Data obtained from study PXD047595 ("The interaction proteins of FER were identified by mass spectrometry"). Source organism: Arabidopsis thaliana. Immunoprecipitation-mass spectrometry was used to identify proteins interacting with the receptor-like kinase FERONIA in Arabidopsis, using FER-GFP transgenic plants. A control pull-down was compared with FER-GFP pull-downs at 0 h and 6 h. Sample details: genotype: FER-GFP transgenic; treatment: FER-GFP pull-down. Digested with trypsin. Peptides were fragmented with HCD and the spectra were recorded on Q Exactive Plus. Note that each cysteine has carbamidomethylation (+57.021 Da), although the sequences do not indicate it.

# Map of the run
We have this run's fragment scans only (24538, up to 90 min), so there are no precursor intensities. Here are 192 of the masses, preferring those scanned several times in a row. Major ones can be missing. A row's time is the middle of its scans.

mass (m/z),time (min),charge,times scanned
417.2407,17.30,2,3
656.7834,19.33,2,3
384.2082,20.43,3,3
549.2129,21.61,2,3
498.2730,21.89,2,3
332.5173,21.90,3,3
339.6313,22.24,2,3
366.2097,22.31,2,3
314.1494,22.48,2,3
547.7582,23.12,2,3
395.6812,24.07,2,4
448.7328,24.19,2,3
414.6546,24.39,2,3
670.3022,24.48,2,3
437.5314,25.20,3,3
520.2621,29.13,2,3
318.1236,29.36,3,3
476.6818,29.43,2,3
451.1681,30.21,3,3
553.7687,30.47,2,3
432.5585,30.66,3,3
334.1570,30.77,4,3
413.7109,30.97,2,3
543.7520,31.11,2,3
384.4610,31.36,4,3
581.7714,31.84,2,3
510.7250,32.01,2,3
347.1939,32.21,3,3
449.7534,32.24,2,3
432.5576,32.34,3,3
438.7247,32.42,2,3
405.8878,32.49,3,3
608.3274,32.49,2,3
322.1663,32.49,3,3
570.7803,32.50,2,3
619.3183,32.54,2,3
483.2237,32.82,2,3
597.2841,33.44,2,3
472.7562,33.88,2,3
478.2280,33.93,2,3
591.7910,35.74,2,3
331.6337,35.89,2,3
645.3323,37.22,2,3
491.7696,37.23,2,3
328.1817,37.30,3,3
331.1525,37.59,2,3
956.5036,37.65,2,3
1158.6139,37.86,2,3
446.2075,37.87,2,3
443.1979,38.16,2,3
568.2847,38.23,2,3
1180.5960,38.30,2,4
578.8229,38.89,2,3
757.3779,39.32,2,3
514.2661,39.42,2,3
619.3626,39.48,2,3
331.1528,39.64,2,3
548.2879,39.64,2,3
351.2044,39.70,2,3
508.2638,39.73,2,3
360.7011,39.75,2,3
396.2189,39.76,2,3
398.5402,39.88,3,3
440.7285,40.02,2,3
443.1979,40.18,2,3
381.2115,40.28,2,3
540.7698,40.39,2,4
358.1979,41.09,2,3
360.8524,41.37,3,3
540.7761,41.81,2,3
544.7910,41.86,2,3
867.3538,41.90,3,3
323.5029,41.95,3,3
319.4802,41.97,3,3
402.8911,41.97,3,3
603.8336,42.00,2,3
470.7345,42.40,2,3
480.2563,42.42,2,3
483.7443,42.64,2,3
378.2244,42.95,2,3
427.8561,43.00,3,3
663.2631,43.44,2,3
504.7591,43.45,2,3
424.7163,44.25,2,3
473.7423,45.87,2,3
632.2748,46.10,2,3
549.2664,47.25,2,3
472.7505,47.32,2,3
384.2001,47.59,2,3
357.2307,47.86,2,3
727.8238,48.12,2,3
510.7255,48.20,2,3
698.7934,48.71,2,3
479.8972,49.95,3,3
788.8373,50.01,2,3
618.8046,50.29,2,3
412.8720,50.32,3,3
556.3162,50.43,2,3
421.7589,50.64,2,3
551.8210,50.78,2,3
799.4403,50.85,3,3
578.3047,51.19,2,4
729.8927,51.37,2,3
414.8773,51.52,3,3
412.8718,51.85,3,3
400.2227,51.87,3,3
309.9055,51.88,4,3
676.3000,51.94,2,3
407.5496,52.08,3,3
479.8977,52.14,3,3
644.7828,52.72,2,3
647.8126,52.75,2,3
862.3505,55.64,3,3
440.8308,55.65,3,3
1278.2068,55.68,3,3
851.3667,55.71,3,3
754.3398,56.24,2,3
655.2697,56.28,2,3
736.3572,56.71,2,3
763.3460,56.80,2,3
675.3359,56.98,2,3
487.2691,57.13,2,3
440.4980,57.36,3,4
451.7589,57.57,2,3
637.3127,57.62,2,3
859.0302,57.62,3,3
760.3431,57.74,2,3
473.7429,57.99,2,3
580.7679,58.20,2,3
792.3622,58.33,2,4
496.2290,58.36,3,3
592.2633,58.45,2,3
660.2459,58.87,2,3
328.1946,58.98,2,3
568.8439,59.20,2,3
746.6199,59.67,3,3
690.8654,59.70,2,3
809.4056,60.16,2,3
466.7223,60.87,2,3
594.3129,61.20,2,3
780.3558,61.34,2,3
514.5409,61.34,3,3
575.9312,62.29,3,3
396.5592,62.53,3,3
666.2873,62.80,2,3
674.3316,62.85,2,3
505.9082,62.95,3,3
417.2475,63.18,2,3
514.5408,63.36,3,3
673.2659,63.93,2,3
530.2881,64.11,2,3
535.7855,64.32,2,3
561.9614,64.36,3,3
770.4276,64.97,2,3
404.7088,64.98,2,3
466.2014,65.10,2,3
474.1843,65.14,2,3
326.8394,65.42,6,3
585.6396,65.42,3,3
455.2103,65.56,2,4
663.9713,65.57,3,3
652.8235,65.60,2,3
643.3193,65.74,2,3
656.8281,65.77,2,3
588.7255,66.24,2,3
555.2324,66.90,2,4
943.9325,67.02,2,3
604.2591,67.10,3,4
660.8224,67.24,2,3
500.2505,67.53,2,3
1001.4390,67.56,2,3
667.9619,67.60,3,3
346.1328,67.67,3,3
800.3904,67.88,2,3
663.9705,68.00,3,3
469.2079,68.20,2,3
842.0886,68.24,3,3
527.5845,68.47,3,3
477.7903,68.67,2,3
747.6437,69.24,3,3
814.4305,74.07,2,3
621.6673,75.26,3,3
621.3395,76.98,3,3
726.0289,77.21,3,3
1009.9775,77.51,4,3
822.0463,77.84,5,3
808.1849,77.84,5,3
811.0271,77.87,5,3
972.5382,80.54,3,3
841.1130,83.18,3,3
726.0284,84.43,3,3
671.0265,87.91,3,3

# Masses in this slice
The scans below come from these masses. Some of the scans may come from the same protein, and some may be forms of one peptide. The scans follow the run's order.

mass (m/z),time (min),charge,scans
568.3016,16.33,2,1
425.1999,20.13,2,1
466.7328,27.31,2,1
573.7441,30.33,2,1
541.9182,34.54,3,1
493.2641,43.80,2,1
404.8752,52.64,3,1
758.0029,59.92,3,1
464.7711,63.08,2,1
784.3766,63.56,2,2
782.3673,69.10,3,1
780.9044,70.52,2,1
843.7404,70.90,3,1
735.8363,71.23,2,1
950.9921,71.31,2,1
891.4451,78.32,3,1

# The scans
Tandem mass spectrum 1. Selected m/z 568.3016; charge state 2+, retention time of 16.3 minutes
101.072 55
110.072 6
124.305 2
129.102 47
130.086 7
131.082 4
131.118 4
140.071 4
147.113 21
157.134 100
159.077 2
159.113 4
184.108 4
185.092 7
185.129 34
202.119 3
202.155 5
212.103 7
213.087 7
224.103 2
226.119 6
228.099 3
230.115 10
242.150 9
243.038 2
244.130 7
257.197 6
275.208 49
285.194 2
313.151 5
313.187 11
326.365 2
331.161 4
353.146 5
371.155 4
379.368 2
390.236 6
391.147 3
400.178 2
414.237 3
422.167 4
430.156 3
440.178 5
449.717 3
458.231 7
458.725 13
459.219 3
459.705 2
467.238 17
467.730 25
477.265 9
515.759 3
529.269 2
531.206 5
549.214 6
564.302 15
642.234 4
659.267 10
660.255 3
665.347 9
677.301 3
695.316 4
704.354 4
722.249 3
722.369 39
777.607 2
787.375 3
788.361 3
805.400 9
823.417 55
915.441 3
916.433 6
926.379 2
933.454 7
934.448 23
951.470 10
First choice: ALQTGTSSDKK
Confidence in the match: confident, 99%
Alternative assignments: none in contention
Protein: Beta carbonic anhydrase 1, chloroplastic (BCA1, P27140)
Assigned peaks:
imm(Q) 101.072
y1-H2O 129.102
y1-NH3 130.086
internal TG-CO 131.082
y1 147.113
a2 157.134
internal TG 159.077
b2 185.129
internal QT-CO 202.119
internal QT-H2O 212.103
internal QT 230.115
internal LQ 242.150
internal DK 244.130
y2-H2O 257.197
y2 275.208
a3 285.194
internal SDK-H2O 313.151
b3 313.187
internal SDK 331.161
y3 390.236
internal TSSD 391.147
b4 414.237
y9-H2O++ 467.238
y9-NH3++ 467.730
y4 477.265
y5 564.302
y6 665.347
y7-H2O 704.354
y7 722.369
y8-H2O 805.400
y8 823.417
y9-NH3 934.448
y9 951.470

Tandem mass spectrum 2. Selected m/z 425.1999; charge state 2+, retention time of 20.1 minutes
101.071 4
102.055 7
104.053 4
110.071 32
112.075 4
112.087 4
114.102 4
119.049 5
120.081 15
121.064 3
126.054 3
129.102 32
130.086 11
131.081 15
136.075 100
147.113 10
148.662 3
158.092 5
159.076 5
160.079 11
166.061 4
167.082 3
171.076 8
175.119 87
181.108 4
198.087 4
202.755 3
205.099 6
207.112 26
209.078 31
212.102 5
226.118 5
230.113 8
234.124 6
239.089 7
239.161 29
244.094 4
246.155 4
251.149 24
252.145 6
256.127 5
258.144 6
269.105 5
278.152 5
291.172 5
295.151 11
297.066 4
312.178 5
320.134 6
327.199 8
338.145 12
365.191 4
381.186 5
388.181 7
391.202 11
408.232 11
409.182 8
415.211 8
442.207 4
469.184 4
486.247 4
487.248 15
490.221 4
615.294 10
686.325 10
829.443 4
First choice: YAEAHMK
Confidence in the match: fairly confident, 95%
Alternative assignments: none in contention
Protein: L-ascorbate peroxidase 1, cytosolic (APX1, Q05431)
Assigned peaks:
imm(E) 102.055
imm(M) 104.053
imm(H) 110.071
y1-H2O 129.102
y1-NH3 130.086
imm(Y) 136.075
y1 147.113
a2 207.112
y2 278.152
internal EAH-H2O 320.134
internal EAH 338.145
internal AEAH 409.182
y3 415.211
internal EAHM 469.184
y4 486.247
y5 615.294
y6 686.325

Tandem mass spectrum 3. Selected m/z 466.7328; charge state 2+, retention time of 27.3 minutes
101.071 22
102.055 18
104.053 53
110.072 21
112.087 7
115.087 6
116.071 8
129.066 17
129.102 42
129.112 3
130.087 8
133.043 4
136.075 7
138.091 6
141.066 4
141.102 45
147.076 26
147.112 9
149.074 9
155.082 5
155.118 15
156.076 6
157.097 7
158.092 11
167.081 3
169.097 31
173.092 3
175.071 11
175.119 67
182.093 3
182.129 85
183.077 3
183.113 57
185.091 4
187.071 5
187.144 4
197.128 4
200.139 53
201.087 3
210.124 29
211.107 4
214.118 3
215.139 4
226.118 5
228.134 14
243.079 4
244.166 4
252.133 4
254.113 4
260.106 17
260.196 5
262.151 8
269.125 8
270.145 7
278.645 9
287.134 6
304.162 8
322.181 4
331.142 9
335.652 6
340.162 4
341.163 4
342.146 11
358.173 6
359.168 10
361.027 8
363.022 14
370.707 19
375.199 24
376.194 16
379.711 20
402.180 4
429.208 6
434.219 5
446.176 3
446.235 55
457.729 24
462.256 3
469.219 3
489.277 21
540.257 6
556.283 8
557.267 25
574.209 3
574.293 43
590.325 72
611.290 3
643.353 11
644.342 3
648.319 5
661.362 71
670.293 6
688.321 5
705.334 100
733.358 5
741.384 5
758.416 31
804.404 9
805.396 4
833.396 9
First choice: QVMQAAER
Confidence in the match: confident, 99%
Alternative assignments: none in contention
Protein: Coatomer subunit alpha-2 (At2g21390, Q9SJT9)
Assigned peaks:
a1 101.071
imm(E) 102.055
imm(M) 104.053
imm(R-NH3) 112.087
imm(R) 129.112
y1-NH3 158.092
internal AE-CO 173.092
y1 175.119
internal AE-H2O 183.077
a2 200.139
internal AE 201.087
b2-H2O 210.124
b2-NH3 211.107
b2 228.134
internal MQ 260.106
y5-H2O++ 278.645
y2-NH3 287.134
y2 304.162
internal MQA 331.142
b3-H2O 341.163
b3-NH3 342.146
y3-NH3 358.173
y3 375.199
internal MQAA 402.180
y4-NH3 429.208
y4 446.235
p-H2O++ 457.729
b4-H2O 469.219
b5-H2O 540.257
y5-H2O 556.283
y5-NH3 557.267
y5 574.293
b6-H2O 611.290
y6 705.334
y7 804.404

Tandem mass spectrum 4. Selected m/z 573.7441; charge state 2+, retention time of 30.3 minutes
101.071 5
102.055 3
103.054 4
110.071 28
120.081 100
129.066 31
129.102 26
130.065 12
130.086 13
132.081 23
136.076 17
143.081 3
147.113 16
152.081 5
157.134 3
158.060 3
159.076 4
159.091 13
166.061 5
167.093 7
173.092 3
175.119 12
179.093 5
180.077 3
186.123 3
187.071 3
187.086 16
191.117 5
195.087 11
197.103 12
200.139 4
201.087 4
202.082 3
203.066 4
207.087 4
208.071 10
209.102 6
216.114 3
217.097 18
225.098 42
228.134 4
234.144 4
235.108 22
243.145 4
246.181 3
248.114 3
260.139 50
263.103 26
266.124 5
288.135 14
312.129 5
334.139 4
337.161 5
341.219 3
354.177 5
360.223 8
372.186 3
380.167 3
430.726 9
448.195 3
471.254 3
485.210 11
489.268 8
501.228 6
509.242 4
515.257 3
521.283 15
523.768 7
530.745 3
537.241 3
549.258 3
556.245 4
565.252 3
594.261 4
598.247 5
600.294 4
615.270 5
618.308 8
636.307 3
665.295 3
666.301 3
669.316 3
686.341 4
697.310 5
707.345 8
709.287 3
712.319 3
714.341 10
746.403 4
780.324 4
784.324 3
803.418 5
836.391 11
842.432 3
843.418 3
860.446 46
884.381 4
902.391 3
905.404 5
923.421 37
First choice: FDAEQAHGANS
Confidence in the match: doubtful, 35%
Alternative assignments: none in contention
Protein: L-ascorbate peroxidase 1, cytosolic (APX1, Q05431), if the peptide is right
Assigned peaks:
imm(Q) 101.071
imm(E) 102.055
imm(H) 110.071
imm(F) 120.081
y2-H2O 202.082
y2-NH3 203.066
a2 235.108
b2 263.103
internal AHG 266.124
b3 334.139
internal QAH 337.161
internal HGAN 380.167
y5 485.210
y6 556.245
y7-H2O 666.301
y9 884.381

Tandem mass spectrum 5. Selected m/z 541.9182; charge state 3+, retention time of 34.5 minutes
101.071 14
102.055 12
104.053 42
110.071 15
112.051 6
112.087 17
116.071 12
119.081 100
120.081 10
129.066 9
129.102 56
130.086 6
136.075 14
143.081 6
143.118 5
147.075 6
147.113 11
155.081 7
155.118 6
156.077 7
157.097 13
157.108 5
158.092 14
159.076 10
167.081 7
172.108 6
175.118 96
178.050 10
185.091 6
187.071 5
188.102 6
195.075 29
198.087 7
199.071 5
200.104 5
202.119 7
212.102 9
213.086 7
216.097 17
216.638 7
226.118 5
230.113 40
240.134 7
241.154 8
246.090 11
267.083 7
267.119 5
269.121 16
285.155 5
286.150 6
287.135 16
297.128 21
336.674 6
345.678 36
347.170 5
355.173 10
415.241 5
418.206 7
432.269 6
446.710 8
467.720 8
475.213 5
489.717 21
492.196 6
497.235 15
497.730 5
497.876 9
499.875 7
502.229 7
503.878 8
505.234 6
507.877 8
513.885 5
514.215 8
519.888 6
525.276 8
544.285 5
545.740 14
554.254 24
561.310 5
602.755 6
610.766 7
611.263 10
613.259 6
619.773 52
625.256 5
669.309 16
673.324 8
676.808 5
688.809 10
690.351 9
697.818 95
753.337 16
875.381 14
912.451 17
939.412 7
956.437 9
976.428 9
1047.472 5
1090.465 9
First choice: TQGVMNTSDEETRR
Confidence in the match: confident, 99%
Alternative assignments: none in contention
Protein: Phospholipase D gamma 1 (PLDGAMMA1, Q9T053)
Assigned peaks:
imm(Q) 101.071
imm(E) 102.055
imm(M) 104.053
imm(R-NH3) 112.087
internal GV-CO 129.102
internal GV 157.097
y1-H2O 157.108
y1-NH3 158.092
y1 175.118
internal NT-CO 188.102
internal NT-H2O 198.087
a2 202.119
b2-H2O 212.102
b2-NH3 213.086
internal NT 216.097
y3++ 216.638
b2 230.113
internal MN 246.090
b3-H2O 269.121
internal QGV 285.155
b3 287.135
y5-H2O++ 336.674
y5++ 345.678
y3-NH3 415.241
y3 432.269
y7++ 446.710
y8++ 497.235
y4-NH3 544.285
y9-NH3++ 545.740
y9++ 554.254
y4 561.310
y10-H2O++ 610.766
y10-NH3++ 611.263
y10++ 619.773
y11++ 669.309
y5-NH3 673.324
y12-H2O++ 688.809
y5 690.351
y12++ 697.818
y13-NH3++ 753.337
y7-NH3 875.381
y8-NH3 976.428
y9-NH3 1090.465

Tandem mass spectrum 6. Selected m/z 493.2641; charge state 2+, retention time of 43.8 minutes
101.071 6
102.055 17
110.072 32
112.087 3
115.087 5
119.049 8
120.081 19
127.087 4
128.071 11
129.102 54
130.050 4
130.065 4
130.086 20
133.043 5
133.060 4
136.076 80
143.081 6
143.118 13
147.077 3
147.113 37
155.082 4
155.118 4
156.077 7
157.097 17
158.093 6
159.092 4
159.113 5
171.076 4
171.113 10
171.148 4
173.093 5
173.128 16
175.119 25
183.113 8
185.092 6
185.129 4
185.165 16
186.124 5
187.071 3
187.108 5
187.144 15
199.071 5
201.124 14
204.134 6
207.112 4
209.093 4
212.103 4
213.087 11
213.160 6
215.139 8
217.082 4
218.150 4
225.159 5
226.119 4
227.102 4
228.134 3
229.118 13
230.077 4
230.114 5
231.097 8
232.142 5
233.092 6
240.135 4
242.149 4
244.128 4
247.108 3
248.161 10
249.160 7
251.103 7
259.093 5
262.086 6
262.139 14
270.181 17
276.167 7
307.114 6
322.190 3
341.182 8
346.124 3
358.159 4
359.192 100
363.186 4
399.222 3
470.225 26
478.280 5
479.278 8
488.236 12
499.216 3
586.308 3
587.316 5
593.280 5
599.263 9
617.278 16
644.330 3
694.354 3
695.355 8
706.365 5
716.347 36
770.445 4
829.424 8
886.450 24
First choice: VGIVEEPDK
Confidence in the match: confident, 99%
Alternative assignments: none in contention
Protein: Bifunctional monothiol glutaredoxin-S16, chloroplastic (GRXS16, Q8H7F6)
Assigned peaks:
imm(E) 102.055
a2 129.102
y1-NH3 130.086
y1 147.113
b2 157.097
y2-H2O 244.128
y2 262.139
b3 270.181
y3-H2O 341.182
internal VEE 358.159
y3 359.192
internal GIVE 399.222
y4-H2O 470.225
y4 488.236
y5-H2O 599.263
y5 617.278
y6 716.347
y7 829.424
y8 886.450

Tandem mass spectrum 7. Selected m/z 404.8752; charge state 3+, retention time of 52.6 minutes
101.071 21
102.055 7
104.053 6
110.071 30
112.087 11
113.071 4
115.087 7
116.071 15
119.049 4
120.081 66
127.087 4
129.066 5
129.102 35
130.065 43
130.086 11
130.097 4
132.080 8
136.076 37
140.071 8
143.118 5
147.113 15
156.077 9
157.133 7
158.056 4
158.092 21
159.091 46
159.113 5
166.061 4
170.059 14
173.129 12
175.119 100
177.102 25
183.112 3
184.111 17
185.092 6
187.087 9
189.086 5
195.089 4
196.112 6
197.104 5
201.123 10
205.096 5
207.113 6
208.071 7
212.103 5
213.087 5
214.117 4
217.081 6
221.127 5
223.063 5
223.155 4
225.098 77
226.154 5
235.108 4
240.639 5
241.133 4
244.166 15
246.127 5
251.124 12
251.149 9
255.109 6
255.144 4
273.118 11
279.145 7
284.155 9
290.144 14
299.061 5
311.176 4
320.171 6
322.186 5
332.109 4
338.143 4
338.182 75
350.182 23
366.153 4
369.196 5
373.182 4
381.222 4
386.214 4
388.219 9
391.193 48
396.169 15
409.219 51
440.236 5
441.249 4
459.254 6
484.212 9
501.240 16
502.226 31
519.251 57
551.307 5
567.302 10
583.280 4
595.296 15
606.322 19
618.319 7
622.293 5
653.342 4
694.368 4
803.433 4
First choice: SHLAWVQTDR
Confidence in the match: confident, 99%
Alternative assignments: none in contention
Protein: 2-Cys peroxiredoxin BAS1, chloroplastic (BAS1, Q96291) (or a close relative)
Assigned peaks:
imm(Q) 101.071
imm(H) 110.071
imm(R-NH3) 112.087
y1-NH3 158.092
imm(W) 159.091
y1 175.119
internal TD-CO 189.086
a2 197.104
internal TD 217.081
internal HL-CO 223.155
b2 225.098
y4-H2O++ 251.124
internal HL 251.149
y2-NH3 273.118
y2 290.144
b3-H2O 320.171
internal HLA 322.186
b3 338.182
y3-H2O 373.182
a4 381.222
y3 391.193
b4 409.219
y4-H2O 501.240
y4-NH3 502.226
y4 519.251
a5 567.302
b5 595.296
y5 618.319
b6 694.368

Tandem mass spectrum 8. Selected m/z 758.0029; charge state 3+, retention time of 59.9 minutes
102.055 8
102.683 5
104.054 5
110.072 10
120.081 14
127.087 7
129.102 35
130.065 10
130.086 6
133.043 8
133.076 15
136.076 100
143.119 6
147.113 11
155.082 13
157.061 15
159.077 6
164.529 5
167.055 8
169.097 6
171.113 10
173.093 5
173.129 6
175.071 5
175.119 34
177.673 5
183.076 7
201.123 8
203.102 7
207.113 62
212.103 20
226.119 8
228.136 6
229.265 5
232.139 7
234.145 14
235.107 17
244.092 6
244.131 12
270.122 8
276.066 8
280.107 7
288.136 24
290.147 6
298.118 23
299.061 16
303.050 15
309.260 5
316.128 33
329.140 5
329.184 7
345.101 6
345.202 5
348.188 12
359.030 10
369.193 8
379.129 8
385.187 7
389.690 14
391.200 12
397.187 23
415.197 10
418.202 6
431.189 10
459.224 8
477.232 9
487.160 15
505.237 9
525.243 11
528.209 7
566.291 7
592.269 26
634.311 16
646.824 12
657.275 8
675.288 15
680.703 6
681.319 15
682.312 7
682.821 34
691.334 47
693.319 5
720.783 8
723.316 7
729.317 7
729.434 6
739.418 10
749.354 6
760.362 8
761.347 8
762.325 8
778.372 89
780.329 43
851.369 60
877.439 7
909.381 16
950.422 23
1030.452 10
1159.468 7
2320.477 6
First choice: AYGSGKEDTPNCDVPGFENSK
Confidence in the match: fairly confident, 90%
Alternative assignments: none in contention
Protein: protein-synthesizing GTPase (At1g04170, A0A384KBB6)
Assigned peaks:
imm(E) 102.055
imm(F) 120.081
y1-H2O 129.102
y1-NH3 130.086
imm(C(cam)) 133.043
imm(Y) 136.076
y1 147.113
a2 207.113
y2 234.145
b2 235.107
y3 348.188
y7++ 389.690
internal PGFE 431.189
y4-H2O 459.224
y4 477.232
internal PNCD 487.160
y6 681.319
b7 693.319
y7-H2O 760.362
y7-NH3 761.347
y7 778.372
y8 877.439

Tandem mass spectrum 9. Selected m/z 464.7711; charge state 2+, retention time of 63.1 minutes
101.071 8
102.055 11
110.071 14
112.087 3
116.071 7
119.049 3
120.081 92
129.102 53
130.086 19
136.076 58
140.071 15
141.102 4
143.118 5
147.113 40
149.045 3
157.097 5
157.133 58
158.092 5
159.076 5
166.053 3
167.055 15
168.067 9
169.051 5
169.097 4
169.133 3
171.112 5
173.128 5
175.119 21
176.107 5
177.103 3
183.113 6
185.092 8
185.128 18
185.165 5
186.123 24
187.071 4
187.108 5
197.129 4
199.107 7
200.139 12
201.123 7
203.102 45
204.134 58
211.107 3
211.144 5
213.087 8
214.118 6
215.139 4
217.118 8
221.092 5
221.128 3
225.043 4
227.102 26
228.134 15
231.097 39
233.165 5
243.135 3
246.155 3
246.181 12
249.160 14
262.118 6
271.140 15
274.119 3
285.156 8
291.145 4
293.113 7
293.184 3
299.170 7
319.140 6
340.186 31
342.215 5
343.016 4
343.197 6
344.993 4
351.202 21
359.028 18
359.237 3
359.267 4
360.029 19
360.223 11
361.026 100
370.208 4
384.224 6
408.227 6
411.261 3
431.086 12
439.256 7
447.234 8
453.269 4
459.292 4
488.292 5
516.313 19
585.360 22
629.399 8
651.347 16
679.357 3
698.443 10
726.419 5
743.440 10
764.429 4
First choice: TELPEIVK
Confidence in the match: fairly confident, 95%
Alternative assignments: none in contention
Protein: Protein CURVATURE THYLAKOID 1B, chloroplastic (CURT1B, Q8LCA1)
Assigned peaks:
imm(E) 102.055
y1-H2O 129.102
y1-NH3 130.086
y1 147.113
a2 203.102
b2-H2O 213.087
b2 231.097
y2 246.181
y5++ 293.184
y3 359.267
y5 585.360
y6 698.443

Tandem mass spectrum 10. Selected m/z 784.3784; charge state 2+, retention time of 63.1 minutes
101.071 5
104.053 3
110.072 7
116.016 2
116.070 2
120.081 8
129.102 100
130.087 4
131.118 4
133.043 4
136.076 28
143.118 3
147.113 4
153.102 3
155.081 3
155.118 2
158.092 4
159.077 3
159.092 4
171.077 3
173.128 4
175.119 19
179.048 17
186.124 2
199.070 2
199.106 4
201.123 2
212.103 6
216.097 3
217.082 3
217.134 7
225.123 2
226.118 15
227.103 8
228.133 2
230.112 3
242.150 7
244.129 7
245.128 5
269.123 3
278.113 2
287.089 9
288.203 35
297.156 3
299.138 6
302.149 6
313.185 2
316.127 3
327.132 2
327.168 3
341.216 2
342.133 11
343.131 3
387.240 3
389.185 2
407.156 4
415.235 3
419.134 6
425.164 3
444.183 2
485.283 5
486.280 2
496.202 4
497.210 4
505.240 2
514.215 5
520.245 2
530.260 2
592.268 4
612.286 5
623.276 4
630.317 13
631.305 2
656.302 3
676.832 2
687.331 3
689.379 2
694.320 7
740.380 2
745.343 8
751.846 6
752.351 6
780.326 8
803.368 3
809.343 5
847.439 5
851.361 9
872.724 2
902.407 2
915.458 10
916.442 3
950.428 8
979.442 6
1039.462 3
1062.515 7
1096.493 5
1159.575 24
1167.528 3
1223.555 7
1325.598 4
First choice: unidentified

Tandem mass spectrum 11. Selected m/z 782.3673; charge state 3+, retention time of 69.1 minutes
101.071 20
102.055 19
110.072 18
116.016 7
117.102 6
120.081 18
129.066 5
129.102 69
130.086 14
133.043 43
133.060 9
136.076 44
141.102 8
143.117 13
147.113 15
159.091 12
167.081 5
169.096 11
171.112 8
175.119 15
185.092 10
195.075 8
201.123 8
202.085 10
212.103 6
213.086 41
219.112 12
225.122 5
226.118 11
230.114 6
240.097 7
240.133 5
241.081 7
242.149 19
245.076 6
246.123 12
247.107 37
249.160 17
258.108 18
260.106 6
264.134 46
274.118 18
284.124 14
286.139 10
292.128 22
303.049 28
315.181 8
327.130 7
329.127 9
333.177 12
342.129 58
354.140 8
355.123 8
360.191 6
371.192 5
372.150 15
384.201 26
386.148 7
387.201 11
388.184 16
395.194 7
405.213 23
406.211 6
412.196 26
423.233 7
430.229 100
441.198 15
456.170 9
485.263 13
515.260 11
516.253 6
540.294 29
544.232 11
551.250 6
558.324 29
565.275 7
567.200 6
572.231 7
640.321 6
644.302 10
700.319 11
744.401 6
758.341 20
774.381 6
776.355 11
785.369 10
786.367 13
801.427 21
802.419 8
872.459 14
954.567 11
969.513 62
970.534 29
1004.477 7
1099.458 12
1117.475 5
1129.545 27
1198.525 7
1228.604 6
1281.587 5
First choice: QYIQENPDEVCPAGWKPGEK
Confidence in the match: confident, 99%
Alternative assignments: none in contention
Protein: 2-Cys peroxiredoxin BAS1, chloroplastic (BAS1, Q96291)
Assigned peaks:
a1 101.071
imm(E) 102.055
internal AG 129.066
y1-H2O 129.102
y1-NH3 130.086
imm(C(cam)) 133.043
imm(Y) 136.076
internal PA-CO 141.102
y1 147.113
imm(W) 159.091
internal PA 169.096
internal PD-CO 185.092
internal NP 212.103
internal PD 213.086
internal PAG 226.118
internal QE-CO 230.114
internal QE-H2O 240.097
internal IQ 242.149
internal DE 245.076
internal QE 258.108
internal VC 260.106
a2 264.134
b2-H2O 274.118
internal PGE 284.124
b2 292.128
internal WK 315.181
internal NPD 327.130
internal CPA 329.127
y3 333.177
internal PDE 342.129
internal QEN-H2O 354.140
internal IQE 371.192
internal QEN 372.150
internal CPAG 386.148
b3-H2O 387.201
b3-NH3 388.184
b3 405.213
internal PAGW 412.196
y4 430.229
internal PDEV 441.198
internal ENPD 456.170
y9++ 485.263
b4-H2O 515.260
internal PAGWK 540.294
y5 558.324
y10++ 565.275
b5-H2O 644.302
y6 744.401
b6-H2O 758.341
b6 776.355
y14++ 785.369
y7 801.427
y8 872.459
y9 969.513
b9-H2O 1099.458
b9 1117.475
y10 1129.545
b10-H2O 1198.525
y11 1228.604

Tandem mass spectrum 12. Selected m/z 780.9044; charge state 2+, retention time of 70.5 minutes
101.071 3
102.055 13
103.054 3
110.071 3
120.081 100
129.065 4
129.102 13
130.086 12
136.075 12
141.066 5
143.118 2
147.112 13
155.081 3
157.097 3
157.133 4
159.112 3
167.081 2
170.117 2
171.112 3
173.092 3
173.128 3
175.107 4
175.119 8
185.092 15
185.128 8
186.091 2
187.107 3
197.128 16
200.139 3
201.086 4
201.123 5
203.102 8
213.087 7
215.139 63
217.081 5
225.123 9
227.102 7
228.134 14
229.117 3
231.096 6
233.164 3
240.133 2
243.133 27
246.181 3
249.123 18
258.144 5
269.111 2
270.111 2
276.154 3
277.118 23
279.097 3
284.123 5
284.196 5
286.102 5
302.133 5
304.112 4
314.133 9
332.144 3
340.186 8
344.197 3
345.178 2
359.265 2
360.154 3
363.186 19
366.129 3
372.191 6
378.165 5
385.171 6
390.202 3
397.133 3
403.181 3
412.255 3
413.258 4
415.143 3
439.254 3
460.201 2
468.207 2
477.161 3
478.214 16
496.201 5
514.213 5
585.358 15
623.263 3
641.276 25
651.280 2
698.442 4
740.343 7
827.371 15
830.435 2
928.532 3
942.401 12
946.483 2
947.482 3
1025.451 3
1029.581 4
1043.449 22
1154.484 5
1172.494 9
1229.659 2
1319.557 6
Relative to scan 9, the neutral mass is about 632.27 Da heavier. Recurring here: that scan's y1, y2, y3, y5 and y6.
First choice: TTEAETTELPEIVK
Confidence in the match: fairly confident, 90%
Alternative assignments: none in contention
Protein: Protein CURVATURE THYLAKOID 1B, chloroplastic (CURT1B, Q8LCA1)
Assigned peaks:
imm(E) 102.055
y1-H2O 129.102
y1-NH3 130.086
y1 147.112
a2 175.107
b2-H2O 185.092
b2 203.102
y2 246.181
b3-H2O 314.133
b3 332.144
y3 359.265
b4-H2O 385.171
b4 403.181
b5-H2O 514.213
y5 585.358
y6 698.442
y8 928.532
y9 1029.581
y11 1229.659

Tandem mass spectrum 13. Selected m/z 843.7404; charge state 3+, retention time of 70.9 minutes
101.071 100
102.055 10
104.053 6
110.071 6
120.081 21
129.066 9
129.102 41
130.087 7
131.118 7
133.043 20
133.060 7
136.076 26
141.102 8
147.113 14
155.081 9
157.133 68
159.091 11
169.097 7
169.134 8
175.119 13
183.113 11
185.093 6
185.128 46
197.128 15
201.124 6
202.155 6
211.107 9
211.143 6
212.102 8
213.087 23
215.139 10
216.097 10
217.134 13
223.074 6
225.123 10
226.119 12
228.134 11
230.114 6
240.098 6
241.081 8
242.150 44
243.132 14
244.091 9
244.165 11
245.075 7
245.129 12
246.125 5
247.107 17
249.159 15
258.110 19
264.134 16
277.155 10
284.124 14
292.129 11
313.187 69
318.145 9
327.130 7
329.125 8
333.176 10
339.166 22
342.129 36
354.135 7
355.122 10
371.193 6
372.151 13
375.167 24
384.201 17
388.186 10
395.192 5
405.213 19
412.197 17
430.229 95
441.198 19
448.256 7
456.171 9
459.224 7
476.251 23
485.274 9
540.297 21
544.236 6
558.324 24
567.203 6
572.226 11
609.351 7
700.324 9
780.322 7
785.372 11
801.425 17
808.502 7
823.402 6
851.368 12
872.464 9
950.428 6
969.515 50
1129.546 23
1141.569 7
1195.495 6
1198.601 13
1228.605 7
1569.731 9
Relative to scan 11, this peptide measures about 184.12 Da heavier. The peaks in common include scan 11's y4, y5, y7, y8, y9, y10, y11 and y14++. Moved by the same mass: scan 11's b2 to 476.251 (b4 here).
First choice: ALQYIQENPDEVCPAGWKPGEK
Confidence in the match: confident, 99%
Alternative assignments: none in contention
Protein: 2-Cys peroxiredoxin BAS1, chloroplastic (BAS1, Q96291)
Assigned peaks:
imm(Q) 101.071
imm(E) 102.055
y1-H2O 129.102
y1-NH3 130.087
imm(C(cam)) 133.043
imm(Y) 136.076
y1 147.113
a2 157.133
imm(W) 159.091
b2 185.128
internal PAG 226.119
internal PGE 284.124
b3 313.187
internal NPD 327.130
internal CPA 329.125
y3 333.176
internal PDE 342.129
internal IQE 371.193
internal QEN 372.151
internal LQY 405.213
internal PAGW 412.197
y4 430.229
internal PDEV 441.198
a4 448.256
internal ENPD 456.171
b4-NH3 459.224
b4 476.251
y5 558.324
y14++ 785.372
y7 801.425
y8 872.464
y9 969.515
y10 1129.546
y11 1228.605
y14 1569.731

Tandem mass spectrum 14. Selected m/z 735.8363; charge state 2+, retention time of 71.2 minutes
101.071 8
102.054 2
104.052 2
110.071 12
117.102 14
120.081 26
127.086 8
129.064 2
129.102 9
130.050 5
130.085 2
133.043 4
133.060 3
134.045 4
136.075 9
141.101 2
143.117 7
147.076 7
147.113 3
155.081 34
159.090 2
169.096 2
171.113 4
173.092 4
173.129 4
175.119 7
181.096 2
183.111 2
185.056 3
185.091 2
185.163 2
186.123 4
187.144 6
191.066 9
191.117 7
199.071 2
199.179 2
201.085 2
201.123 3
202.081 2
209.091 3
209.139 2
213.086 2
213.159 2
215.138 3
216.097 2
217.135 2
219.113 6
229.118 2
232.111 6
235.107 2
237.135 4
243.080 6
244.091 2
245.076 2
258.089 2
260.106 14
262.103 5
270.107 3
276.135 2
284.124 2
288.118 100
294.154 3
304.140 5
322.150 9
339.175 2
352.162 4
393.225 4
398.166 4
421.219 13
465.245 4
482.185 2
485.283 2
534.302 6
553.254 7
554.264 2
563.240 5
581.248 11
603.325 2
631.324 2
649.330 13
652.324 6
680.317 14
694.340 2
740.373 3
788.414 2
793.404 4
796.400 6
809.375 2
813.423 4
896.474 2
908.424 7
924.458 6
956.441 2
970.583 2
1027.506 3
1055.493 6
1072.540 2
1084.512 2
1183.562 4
First choice: VCPSHVLDFQPGD
Confidence in the match: confident, 99%
Alternative assignments: none in contention
Protein: Beta carbonic anhydrase 1, chloroplastic (BCA1, P27140)
Assigned peaks:
imm(Q) 101.071
imm(H) 110.071
imm(F) 120.081
imm(C(cam)) 133.043
y1 134.045
y2 191.066
a2 232.111
b2 260.106
y3-H2O 270.107
y3 288.118
internal PSH-H2O 304.140
internal PSH 322.150
y4-H2O 398.166
internal PSHV 421.219
internal HVLD 465.245
internal PSHVL 534.302
a5 553.254
y5 563.240
b5 581.248
internal PSHVLD 649.330
a6 652.324
b6 680.317
b7 793.404
b8 908.424
a9 1027.506
b9 1055.493
b10 1183.562

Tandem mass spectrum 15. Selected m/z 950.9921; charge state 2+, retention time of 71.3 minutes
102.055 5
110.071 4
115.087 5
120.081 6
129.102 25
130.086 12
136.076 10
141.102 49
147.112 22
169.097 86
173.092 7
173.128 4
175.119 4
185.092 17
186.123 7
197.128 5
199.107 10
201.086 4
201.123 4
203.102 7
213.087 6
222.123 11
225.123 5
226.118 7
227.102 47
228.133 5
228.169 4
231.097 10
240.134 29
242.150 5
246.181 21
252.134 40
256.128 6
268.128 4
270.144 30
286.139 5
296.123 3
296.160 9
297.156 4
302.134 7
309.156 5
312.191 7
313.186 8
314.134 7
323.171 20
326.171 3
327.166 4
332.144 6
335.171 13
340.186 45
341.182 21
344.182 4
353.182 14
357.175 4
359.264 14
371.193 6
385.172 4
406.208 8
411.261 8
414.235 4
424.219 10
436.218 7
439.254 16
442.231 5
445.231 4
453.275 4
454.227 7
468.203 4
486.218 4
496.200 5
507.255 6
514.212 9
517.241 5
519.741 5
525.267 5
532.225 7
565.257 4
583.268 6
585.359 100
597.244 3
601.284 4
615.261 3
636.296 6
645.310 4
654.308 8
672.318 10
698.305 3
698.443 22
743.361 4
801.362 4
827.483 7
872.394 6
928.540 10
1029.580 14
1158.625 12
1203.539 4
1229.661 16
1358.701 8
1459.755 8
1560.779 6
Relative to scan 12, the neutral mass is about 340.18 Da heavier. Recurring here: scan 12's y1, y2, y3, y5, y6, y8, y9 and y11. Moved by the same mass: scan 12's b3 to 672.318 (b7 here), b4 to 743.361 (b8 here).
First choice: APATTTEAETTELPEIVK
Confidence in the match: confident, 99%
Alternative assignments: none in contention
Protein: Protein CURVATURE THYLAKOID 1B, chloroplastic (CURT1B, Q8LCA1)
Assigned peaks:
imm(E) 102.055
y1-H2O 129.102
y1-NH3 130.086
a2 141.102
y1 147.112
b2 169.097
internal AT 173.092
internal TT-H2O 185.092
internal PE-CO 199.107
internal EA 201.086
internal TT 203.102
internal TE-H2O 213.087
b3-H2O 222.123
internal PE 227.102
y2-H2O 228.169
internal TE 231.097
b3 240.134
y2 246.181
internal PAT-H2O 252.134
internal PAT 270.144
internal TEA 302.134
a4 313.186
internal TTE-H2O 314.134
b4-H2O 323.171
internal TEL-H2O 326.171
internal TTE 332.144
internal ELP 340.186
b4 341.182
internal TEL 344.182
y3 359.264
internal PATT 371.193
a5 414.235
b5-H2O 424.219
internal PEIV 439.254
b5 442.231
internal TTEL 445.231
b6-H2O 525.267
y5 585.359
internal PATTTE 601.284
b7-H2O 654.308
b7 672.318
y6 698.443
b8 743.361
y7 827.483
b9 872.394
y8 928.540
y9 1029.580
y10 1158.625
b12 1203.539
y11 1229.661
y12 1358.701
y13 1459.755

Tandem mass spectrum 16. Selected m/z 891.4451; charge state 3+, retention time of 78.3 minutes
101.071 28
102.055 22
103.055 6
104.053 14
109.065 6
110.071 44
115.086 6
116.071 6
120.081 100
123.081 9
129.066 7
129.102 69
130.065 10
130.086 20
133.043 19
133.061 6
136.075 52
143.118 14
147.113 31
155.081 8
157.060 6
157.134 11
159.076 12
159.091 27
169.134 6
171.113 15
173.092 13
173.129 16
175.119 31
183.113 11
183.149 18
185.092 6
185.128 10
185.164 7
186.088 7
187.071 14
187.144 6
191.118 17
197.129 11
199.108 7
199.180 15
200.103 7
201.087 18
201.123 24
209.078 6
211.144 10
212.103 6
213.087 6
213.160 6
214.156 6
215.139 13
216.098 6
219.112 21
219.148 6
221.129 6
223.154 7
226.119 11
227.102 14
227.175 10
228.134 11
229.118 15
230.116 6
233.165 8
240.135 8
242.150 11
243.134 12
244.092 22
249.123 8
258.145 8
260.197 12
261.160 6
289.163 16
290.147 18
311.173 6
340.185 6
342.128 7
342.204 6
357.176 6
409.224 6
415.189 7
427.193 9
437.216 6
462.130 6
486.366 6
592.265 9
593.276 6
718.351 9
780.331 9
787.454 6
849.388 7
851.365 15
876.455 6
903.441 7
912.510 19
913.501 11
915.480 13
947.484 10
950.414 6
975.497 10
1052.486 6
First choice: no confident match

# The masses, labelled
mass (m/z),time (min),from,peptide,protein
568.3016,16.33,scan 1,ALQTGTSSDKK,BCA1
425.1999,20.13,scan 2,YAEAHMK,APX1
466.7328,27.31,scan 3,QVMQAAER,At2g21390
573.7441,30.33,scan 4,FDAEQAHGANS (only a guess),"APX1, if the peptide is right"
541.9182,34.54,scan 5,TQGVMNTSDEETRR,PLDGAMMA1
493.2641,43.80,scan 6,VGIVEEPDK,GRXS16
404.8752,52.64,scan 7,SHLAWVQTDR,BAS1 (or a close relative)
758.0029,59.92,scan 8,AYGSGKEDTPNCDVPGFENSK,protein-synthesizing GTPase (A0A384KBB6)
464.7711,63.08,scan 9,TELPEIVK,CURT1B
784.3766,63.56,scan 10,unknown,-
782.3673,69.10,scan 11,QYIQENPDEVCPAGWKPGEK,BAS1
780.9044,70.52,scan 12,TTEAETTELPEIVK,CURT1B
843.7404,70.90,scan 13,ALQYIQENPDEVCPAGWKPGEK,BAS1
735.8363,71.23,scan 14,VCPSHVLDFQPGD,BCA1
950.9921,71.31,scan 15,APATTTEAETTELPEIVK,CURT1B
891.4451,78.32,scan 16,unknown,-

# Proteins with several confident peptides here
- Scans 1 and 14: 2 peptides of Beta carbonic anhydrase 1, chloroplastic (BCA1, P27140). These scans cover residues 114-124 and 172-184 of its 347 residues.
- Scans 7, 11 and 13: 3 peptides of 2-Cys peroxiredoxin BAS1, chloroplastic (BAS1, Q96291). These scans cover residues 150-159 and 229-250 of its 266 residues. 1 of the peptides could also come from a close relative.
- Scans 9, 12 and 15: 3 peptides of Protein CURVATURE THYLAKOID 1B, chloroplastic (CURT1B, Q8LCA1). These scans cover residues 71-88 of its 174 residues.